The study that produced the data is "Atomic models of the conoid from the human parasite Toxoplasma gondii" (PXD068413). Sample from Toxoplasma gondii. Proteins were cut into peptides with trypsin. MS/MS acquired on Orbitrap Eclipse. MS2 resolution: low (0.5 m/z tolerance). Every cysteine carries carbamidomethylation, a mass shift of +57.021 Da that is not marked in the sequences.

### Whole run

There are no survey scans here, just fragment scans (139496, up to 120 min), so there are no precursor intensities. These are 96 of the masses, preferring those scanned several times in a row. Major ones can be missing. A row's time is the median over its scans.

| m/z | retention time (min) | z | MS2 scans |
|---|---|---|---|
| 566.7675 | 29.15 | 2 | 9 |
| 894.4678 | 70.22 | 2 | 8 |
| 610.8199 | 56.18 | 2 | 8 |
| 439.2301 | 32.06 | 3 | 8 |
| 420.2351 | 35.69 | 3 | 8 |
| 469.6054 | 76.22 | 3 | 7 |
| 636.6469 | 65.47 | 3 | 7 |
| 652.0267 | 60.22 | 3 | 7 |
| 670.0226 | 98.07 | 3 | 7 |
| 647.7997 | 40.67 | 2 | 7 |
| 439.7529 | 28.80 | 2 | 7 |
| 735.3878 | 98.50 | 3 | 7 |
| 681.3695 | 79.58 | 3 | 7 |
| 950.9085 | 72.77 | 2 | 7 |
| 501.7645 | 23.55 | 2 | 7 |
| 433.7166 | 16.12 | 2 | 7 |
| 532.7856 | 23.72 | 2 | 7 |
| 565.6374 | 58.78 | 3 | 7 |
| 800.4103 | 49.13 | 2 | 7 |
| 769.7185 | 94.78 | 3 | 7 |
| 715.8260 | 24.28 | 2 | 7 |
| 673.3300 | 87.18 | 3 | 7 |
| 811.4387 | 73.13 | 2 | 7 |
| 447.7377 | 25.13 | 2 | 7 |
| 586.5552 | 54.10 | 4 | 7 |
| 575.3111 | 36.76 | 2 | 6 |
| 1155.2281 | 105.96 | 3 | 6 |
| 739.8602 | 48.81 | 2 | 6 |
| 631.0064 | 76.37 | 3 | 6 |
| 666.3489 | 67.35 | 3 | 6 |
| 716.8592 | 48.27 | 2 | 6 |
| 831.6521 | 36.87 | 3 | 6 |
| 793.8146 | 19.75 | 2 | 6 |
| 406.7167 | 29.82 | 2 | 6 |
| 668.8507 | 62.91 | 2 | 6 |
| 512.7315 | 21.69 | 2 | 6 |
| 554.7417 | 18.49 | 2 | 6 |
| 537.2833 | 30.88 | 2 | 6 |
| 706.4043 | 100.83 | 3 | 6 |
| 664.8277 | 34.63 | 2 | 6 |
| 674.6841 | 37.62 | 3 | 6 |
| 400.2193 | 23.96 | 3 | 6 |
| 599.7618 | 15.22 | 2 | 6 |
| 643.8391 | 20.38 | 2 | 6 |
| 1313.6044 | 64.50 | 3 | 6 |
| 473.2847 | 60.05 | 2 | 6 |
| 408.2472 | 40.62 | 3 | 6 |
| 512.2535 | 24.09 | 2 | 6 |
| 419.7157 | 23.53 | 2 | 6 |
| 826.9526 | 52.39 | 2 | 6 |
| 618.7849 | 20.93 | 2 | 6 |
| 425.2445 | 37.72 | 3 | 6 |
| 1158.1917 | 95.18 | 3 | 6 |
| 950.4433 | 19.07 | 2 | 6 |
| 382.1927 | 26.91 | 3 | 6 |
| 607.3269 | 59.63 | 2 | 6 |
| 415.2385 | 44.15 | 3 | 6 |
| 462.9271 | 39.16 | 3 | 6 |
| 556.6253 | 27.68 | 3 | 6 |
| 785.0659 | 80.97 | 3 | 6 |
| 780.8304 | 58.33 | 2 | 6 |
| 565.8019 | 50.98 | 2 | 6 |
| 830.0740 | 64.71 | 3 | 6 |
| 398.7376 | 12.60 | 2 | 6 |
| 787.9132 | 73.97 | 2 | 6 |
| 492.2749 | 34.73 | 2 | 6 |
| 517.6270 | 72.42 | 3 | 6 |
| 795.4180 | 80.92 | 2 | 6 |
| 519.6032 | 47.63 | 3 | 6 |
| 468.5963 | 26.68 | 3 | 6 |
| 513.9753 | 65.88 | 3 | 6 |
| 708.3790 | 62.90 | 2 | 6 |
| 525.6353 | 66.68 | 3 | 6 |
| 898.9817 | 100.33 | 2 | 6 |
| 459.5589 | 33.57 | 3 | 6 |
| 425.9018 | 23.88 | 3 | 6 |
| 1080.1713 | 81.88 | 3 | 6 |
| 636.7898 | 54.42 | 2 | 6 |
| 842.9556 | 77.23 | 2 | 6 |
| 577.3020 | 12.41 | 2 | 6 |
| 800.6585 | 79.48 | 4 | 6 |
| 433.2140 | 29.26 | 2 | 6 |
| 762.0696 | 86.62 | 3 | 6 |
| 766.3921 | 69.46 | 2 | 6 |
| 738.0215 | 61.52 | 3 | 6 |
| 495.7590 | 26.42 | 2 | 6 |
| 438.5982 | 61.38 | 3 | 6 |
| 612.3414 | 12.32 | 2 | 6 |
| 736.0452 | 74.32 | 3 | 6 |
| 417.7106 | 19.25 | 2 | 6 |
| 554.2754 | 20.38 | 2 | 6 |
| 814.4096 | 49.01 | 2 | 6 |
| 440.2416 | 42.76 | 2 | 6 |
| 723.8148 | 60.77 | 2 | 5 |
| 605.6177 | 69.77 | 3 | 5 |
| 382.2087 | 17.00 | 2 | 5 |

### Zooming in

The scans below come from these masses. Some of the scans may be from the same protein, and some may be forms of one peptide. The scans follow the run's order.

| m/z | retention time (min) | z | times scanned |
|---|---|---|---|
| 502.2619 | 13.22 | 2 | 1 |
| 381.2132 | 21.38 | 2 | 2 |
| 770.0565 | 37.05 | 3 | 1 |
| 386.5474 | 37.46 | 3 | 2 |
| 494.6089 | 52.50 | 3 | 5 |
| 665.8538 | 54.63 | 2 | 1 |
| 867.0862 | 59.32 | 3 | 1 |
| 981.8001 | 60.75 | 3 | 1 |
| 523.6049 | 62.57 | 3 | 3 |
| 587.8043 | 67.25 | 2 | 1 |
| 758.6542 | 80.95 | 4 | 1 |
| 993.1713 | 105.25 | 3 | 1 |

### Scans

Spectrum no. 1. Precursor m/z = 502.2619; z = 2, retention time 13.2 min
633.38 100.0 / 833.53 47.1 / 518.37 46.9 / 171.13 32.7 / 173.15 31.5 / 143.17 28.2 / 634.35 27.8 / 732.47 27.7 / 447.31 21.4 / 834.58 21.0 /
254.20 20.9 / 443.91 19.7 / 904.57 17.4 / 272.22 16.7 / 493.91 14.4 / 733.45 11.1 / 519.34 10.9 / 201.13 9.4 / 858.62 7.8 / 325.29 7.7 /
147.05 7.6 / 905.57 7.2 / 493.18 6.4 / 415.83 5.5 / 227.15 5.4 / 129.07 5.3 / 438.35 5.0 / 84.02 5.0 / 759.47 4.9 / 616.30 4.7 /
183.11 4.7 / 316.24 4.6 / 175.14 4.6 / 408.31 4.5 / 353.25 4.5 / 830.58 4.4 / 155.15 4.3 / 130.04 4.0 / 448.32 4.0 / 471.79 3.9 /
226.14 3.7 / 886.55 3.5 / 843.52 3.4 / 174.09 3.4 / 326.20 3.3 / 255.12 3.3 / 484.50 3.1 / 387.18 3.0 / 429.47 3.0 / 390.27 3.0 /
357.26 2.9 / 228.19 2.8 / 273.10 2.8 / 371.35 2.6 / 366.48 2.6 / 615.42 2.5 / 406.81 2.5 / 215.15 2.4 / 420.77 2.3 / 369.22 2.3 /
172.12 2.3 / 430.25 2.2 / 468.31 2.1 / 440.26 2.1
Labelled peaks: 175.14: y1; 390.27: y3; 447.31: y4; 518.37: y5; 633.38: y6; 732.47: y7; 833.53: y8; 904.57: y9; 171.13: b2; 272.22: b3; 371.35: b4; 615.42: y6-18; 616.30: y6-17; 886.55: y9-18; 443.91: y9-18^2; 254.20: b3-18; 353.25: b4-18; 468.31: b5-18; 143.17: a2; 448.32: y4+i; 519.34: y5+i; 634.35: y6+i; 733.45: y7+i; 834.58: y8+i; 905.57: y9+i
Leading candidate: VATVDAGTNR, 99%
Source protein: Mitochondrial association factor 1 form a1 (MAF1a1, S8GJB7)

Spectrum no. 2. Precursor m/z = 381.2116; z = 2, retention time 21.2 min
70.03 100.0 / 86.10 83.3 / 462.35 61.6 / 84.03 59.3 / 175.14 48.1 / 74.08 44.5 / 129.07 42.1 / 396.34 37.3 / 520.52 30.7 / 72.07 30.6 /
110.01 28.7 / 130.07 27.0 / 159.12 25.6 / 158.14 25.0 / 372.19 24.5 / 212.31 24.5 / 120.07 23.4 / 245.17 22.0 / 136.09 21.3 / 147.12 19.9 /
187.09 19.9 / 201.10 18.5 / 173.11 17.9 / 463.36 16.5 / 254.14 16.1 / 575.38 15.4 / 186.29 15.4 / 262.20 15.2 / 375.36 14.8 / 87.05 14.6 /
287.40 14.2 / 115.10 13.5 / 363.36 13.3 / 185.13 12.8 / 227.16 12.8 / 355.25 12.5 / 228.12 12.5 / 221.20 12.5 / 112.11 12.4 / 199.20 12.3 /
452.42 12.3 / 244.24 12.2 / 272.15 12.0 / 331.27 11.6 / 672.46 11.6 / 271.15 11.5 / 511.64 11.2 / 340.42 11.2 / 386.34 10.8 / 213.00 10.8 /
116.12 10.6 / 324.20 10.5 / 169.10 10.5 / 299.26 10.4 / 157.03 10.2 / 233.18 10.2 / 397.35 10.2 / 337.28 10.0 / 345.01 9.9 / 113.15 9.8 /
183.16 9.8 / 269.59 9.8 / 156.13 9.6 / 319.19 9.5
Labelled peaks: no assignments
Leading candidate: unassigned

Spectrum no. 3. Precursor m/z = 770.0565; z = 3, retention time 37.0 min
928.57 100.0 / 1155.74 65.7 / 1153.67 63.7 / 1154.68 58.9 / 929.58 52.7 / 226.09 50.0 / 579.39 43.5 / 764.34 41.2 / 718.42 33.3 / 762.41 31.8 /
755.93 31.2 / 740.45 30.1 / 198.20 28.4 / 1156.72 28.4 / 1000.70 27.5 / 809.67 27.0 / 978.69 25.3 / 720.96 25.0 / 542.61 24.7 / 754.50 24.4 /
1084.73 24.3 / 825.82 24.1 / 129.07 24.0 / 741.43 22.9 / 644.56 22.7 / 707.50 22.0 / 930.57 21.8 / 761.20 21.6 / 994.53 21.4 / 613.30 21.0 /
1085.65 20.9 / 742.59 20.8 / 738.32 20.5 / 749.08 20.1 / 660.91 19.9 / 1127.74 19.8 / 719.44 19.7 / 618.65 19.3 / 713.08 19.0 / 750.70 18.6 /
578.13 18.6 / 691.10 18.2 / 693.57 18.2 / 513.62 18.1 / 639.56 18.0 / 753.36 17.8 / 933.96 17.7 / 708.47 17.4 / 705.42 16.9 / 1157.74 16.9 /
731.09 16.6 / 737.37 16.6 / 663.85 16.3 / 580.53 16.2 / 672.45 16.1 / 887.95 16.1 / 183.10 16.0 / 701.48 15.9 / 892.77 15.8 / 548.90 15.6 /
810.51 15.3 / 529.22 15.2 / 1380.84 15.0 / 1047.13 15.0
Labelled peaks: 718.42: y6; 928.57: y8; 1153.67: y10; 740.45: b7; 1084.73: b10; 1155.74: b11; 1380.84: b13; 691.10: b13^2; 613.30: y11^2 or y5-18; 764.34: parent-18^3; 719.44: y6+i; 929.58: y8+i; 1085.65: b10+i; 1156.72: b11+i
Leading candidate: SRLPSAQSQEAPQPISEETPR, 90%
Source protein: Phosphoinositide phospholipase C (PIPLC, A0A125YZD6)

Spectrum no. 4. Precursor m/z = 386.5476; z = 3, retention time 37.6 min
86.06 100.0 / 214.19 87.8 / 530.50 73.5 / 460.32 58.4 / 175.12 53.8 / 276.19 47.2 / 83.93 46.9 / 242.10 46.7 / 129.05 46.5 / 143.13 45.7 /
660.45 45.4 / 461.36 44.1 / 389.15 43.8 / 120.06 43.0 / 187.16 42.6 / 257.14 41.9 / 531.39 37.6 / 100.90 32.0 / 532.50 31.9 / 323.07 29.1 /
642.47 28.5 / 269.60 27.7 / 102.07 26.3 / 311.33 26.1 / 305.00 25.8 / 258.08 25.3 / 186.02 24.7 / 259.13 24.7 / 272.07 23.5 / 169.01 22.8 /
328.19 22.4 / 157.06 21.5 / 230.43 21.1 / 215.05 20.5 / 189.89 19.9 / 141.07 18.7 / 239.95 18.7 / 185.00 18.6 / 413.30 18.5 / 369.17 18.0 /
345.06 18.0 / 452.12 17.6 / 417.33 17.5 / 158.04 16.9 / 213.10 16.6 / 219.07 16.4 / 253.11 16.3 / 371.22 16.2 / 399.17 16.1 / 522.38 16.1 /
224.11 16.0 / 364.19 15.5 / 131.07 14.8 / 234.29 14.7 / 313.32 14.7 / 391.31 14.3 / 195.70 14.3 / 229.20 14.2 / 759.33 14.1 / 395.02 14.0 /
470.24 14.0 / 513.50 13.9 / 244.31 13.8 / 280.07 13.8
Labelled peaks: 175.12: y1; 276.19: y2; 389.15: y3; 460.32: y4; 531.39: y5; 660.45: y6; 186.02: b2; 257.14: b3; 328.19: b4; 399.17: b5; 229.20: a3; 86.06: imm L/I
Leading candidate: ANAAAVEAAITR, 99%
Source protein: a variant or close relative of Mitochondrial association factor 1 form a1 (MAF1a1, S8GJB7)

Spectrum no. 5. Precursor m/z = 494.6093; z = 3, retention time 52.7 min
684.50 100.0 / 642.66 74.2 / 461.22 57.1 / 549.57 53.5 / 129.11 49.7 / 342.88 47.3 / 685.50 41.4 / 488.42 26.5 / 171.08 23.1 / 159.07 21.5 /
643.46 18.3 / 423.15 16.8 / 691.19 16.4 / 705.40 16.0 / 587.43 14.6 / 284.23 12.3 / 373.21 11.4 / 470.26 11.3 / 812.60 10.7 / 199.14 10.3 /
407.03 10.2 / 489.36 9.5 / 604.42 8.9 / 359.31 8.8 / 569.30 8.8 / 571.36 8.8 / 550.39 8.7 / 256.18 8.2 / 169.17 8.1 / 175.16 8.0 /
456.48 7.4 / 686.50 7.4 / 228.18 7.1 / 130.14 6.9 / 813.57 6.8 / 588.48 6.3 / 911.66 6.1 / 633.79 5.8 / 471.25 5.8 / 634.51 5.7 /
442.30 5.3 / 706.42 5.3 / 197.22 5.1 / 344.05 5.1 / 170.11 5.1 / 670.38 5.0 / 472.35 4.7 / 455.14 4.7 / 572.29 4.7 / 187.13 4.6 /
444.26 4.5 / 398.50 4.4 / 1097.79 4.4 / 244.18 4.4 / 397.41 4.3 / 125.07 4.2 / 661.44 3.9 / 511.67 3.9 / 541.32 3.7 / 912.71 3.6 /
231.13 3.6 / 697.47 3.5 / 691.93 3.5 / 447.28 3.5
Labelled peaks: 175.16: y1; 359.31: y3; 488.42: y4; 587.43: y5; 684.50: y6; 342.88: y6^2; 812.60: y7; 407.03: y7^2; 911.66: y8; 456.48: y8^2; 1097.79: y10; 549.57: y10^2; 642.66: y11^2; 691.19: y12^2; 461.22: y12^3; 199.14: b2; 442.30: b4; 571.36: b5; 670.38: b6; 470.26: y4-18; 159.07: imm W; 489.36: y4+i; 588.48: y5+i; 685.50: y6+i; 813.57: y7+i; 912.71: y8+i
Leading candidate: TPWGEVKPVEAIR, 99%
Source protein: Mitochondrial association factor 1 form a1 (MAF1a1, S8GJB7)

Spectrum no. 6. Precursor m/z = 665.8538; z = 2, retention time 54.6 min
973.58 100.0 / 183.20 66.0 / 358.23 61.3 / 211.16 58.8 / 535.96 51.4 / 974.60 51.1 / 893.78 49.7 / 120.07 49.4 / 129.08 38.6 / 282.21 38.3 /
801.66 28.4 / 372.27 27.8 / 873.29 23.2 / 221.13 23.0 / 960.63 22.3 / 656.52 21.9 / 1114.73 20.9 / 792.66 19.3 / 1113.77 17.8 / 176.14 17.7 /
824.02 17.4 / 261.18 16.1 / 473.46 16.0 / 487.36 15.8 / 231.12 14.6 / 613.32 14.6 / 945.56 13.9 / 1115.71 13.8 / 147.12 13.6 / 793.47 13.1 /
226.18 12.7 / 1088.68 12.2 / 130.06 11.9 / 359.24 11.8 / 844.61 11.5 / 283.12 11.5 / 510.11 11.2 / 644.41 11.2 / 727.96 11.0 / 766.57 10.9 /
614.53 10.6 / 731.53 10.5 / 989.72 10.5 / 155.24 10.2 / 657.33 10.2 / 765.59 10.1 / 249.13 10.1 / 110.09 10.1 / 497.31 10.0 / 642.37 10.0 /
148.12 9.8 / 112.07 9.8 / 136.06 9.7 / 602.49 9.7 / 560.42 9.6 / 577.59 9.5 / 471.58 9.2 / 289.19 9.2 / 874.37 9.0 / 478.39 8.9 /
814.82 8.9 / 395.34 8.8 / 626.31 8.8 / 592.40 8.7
Labelled peaks: 261.18: y2; 358.23: y3; 487.36: y4; 497.31: b4; 644.41: b5; 731.53: b6; 844.61: b7; 973.58: b8; 535.96: b9^2; 626.31: b5-18; 129.08: a1; 120.07: imm F; 359.24: y3+i; 974.60: b8+i
Leading candidate: RKPDFSLEPLE, 90%
Source protein: Transmembrane protein (TGME49_209945, S8GUK7)

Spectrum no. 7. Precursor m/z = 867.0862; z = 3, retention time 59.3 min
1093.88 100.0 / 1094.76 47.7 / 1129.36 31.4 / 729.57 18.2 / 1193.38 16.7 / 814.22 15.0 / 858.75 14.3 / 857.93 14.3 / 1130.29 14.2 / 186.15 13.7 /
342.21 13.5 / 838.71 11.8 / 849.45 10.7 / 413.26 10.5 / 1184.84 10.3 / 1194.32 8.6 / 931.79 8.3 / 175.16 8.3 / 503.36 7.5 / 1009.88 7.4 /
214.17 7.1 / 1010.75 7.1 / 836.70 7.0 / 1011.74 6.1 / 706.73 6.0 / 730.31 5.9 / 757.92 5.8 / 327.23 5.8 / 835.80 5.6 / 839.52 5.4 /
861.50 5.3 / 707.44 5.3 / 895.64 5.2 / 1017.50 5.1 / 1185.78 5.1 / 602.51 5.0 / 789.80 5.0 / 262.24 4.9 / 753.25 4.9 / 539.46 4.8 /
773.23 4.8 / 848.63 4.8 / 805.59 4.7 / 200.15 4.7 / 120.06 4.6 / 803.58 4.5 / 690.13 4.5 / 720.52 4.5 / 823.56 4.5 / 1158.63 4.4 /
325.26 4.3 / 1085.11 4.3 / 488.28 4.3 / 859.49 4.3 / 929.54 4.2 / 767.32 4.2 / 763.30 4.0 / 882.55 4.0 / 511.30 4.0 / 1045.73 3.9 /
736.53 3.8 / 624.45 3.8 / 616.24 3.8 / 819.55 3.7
Labelled peaks: 175.16: y1; 819.55: y6; 1017.50: y8; 838.71: y15^2; 931.79: y17^2; 1093.88: y21^2; 729.57: y21^3; 1129.36: y22^2; 1193.38: y23^2; 214.17: b2; 342.21: b3; 413.26: b4; 325.26: b3-17; 186.15: a2
Leading candidate: NVQAPAGVADASQEAGDVVEERTER with an M+1 precursor, 85%
Source protein: Mitochondrial association factor 1 form a1 (MAF1a1, S8GJB7) (or a close relative)

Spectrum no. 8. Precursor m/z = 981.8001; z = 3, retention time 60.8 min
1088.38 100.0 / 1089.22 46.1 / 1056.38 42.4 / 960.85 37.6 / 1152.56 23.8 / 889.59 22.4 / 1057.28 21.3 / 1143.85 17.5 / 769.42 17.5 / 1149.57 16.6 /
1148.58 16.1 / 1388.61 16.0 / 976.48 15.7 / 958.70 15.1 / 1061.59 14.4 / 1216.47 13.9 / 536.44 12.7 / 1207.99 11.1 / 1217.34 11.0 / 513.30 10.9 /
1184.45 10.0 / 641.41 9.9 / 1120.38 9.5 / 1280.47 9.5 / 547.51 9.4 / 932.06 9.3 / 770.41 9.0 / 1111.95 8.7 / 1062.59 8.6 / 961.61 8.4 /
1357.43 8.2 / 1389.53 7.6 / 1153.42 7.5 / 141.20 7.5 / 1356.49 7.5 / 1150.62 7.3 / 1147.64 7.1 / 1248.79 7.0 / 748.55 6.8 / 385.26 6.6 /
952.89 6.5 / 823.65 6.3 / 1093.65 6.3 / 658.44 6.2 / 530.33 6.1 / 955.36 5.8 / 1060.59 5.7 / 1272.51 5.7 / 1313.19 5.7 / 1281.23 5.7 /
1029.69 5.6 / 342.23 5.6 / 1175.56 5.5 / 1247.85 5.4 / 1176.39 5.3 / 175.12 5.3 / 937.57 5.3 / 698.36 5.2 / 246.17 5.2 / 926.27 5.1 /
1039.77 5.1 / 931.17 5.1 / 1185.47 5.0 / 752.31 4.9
Labelled peaks: 175.12: y1; 536.44: y4; 748.55: y6; 1093.65: y9; 547.51: y9^2; 823.65: y14^2; 1088.38: y19^2; 1216.47: y21^2; 1388.61: y24^2; 385.26: b4; 513.30: b5; 641.41: b6; 769.42: b7; 1175.56: y10-17; 752.31: b7-17; 141.20: a2; 1280.47: y22^2 or b12-18; 770.41: b7+i
Leading candidate: APSEQQQPSESERPAEVPM[Oxidation]TPDFLTR, 90%
Source protein: a variant or close relative of Mitochondrial association factor 1 form a1 (MAF1a1, S8GJB7)

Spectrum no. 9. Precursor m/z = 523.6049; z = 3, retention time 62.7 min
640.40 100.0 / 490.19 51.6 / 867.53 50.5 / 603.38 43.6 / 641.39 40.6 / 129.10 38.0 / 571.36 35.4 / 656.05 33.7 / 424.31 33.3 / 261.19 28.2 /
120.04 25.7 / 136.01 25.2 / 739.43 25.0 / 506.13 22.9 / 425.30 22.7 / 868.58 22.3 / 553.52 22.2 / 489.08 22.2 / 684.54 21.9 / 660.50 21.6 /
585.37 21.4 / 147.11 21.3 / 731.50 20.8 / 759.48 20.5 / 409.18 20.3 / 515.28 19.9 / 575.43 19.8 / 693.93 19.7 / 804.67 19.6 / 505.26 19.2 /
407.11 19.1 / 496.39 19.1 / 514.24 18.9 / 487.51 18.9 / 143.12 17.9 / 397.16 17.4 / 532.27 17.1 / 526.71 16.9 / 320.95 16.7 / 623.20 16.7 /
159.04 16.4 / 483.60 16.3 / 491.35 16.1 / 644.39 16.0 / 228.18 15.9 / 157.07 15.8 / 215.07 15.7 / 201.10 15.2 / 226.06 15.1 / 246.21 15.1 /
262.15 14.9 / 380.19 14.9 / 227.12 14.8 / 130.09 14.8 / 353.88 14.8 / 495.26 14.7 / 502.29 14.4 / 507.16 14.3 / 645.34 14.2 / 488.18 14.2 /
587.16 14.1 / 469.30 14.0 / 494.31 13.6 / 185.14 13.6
Labelled peaks: 147.11: y1; 261.19: y2; 424.31: y3; 640.40: y5; 739.43: y6; 867.53: y8; 490.19: b5; 603.38: b6; 759.48: b8; 380.19: b8^2; 129.10: y1-18; 585.37: b6-18; 575.43: a6; 136.01: imm Y; 491.35: b5+i; 641.39: y5+i; 868.58: y8+i
Leading candidate: ATM[Oxidation]LGIVGAVSEYNK, 99%
Source protein: Mitochondrial association factor 1 form a1 (MAF1a1, S8GJB7)

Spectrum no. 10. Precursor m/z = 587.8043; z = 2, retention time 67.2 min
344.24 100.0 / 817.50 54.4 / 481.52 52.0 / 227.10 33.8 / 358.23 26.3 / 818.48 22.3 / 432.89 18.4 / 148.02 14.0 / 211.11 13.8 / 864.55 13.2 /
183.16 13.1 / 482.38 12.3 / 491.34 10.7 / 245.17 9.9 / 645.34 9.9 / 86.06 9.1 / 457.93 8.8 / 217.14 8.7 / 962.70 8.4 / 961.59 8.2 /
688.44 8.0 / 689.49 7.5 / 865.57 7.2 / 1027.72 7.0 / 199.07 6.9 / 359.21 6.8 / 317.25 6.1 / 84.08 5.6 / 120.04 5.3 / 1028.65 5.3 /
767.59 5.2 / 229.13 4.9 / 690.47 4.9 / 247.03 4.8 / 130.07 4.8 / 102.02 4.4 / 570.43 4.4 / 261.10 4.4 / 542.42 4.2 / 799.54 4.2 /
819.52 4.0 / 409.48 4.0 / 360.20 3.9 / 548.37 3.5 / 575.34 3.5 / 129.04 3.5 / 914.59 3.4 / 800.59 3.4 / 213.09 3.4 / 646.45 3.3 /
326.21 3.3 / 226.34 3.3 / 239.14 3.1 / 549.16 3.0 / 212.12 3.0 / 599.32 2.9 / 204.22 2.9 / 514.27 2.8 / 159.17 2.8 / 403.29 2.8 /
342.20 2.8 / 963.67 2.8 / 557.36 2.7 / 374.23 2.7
Relative to scan 6, this peptide measures about 156.10 Da lighter. The peaks in common include scan 6's y2 and y3. Moved by the same mass, divided by the ion's charge: that scan's b6 to 575.34 (b5 here), b7 to 688.44 (b6 here), b8 to 817.50 (b7 here), b9^2 to 457.93 (b8^2 here).
Labelled peaks: 148.02: y1; 261.10: y2; 358.23: y3; 226.34: b2; 575.34: b5; 688.44: b6; 817.50: b7; 914.59: b8; 457.93: b8^2; 1027.72: b9; 130.07: y1-18; 557.36: b5-18; 799.54: b7-18; 86.06: imm L/I; 120.04: imm F; 359.21: y3+i; 818.48: b7+i
Leading candidate: KPDFSLEPLE, 99%
Source protein: Transmembrane protein (TGME49_209945, S8GUK7)

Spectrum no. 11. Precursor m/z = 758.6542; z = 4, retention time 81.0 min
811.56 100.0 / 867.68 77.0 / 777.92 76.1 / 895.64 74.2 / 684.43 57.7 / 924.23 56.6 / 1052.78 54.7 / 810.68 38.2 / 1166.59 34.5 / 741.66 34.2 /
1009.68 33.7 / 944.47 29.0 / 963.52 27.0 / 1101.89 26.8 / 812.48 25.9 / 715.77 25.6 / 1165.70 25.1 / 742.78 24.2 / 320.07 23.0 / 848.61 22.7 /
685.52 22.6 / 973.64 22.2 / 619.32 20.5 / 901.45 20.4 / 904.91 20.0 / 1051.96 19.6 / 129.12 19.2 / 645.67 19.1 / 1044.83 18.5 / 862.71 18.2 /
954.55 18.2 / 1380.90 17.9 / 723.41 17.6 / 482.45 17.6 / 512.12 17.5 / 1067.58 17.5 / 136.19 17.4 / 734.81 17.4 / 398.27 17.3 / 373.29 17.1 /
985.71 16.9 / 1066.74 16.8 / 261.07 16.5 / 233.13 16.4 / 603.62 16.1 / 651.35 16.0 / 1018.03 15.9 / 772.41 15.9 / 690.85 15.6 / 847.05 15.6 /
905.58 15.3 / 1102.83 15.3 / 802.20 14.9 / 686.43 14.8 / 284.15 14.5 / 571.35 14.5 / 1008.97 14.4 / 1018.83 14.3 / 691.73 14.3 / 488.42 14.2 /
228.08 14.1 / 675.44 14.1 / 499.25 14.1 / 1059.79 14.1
Against scan 5, this peptide measures about 1549.78 Da heavier. Recurring here: that scan's y4, y6 and y12^2.
Labelled peaks: 488.42: y4; 684.43: y6; 1380.90: y12; 690.85: y12^2; 741.66: y13^2; 862.71: y15^2; 944.47: y16^2; 1008.97: y17^2; 734.81: y19^3; 810.68: y22^3; 320.07: b3; 1051.96: y18^2 or b20-18^2; 1101.89: y19^2 or b21-18^2; 1165.70: y21^2 or b22-18^2; 136.19: imm Y; 685.52: y6+i
Leading candidate: ATM[Oxidation]LGIVGAVSEYNKTPWGEVKPVEAIR, 90%
Source protein: Mitochondrial association factor 1 form a1 (MAF1a1, S8GJB7)

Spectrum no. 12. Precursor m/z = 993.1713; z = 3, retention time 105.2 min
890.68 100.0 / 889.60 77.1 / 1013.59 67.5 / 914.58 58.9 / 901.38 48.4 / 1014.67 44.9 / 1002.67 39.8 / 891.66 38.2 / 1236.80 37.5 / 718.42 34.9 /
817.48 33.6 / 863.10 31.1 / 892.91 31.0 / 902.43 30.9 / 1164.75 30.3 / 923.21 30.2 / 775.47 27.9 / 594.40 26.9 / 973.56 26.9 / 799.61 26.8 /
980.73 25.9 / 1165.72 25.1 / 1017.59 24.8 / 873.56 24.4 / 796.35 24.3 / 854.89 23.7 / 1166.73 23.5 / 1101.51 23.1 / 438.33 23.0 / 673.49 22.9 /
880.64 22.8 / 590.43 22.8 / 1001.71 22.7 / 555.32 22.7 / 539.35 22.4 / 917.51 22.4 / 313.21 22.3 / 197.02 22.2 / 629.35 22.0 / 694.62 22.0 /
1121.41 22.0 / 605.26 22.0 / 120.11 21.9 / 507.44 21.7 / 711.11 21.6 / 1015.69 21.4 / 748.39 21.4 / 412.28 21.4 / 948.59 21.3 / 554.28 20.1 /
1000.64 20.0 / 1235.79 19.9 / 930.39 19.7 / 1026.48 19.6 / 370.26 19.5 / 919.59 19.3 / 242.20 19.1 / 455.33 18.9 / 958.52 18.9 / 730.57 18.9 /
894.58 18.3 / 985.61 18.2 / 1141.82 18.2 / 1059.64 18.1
Labelled peaks: no assignments
Leading candidate: none found

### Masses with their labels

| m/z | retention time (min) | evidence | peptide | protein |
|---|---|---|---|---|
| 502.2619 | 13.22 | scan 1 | VATVDAGTNR | MAF1a1 |
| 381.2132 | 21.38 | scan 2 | unlabelled | - |
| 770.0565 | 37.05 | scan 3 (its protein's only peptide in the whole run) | SRLPSAQSQEAPQPISEETPR | PIPLC (rests on one peptide) |
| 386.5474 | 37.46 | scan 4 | ANAAAVEAAITR | a variant or close relative of MAF1a1 |
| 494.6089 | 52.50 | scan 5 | TPWGEVKPVEAIR | MAF1a1 |
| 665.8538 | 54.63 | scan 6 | RKPDFSLEPLE | Transmembrane protein (S8GUK7) |
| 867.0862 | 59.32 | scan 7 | NVQAPAGVADASQEAGDVVEERTER with an M+1 precursor | MAF1a1 (or a close relative) |
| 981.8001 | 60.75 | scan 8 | APSEQQQPSESERPAEVPM[Oxidation]TPDFLTR | a variant or close relative of MAF1a1 |
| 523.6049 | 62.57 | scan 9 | ATM[Oxidation]LGIVGAVSEYNK | MAF1a1 |
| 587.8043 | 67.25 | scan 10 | KPDFSLEPLE | Transmembrane protein (S8GUK7) |
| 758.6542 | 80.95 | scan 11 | ATM[Oxidation]LGIVGAVSEYNKTPWGEVKPVEAIR | MAF1a1 |
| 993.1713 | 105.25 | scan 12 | unlabelled | - |

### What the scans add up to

- Scans 1, 4, 5, 7, 8, 9 and 11: 7 peptides of Mitochondrial association factor 1 form a1 (MAF1a1, S8GJB7) or of its close relatives.
- Scans 6 and 10: 2 peptides of Transmembrane protein (TGME49_209945, S8GUK7). These scans cover residues 48-58 of its 58 residues.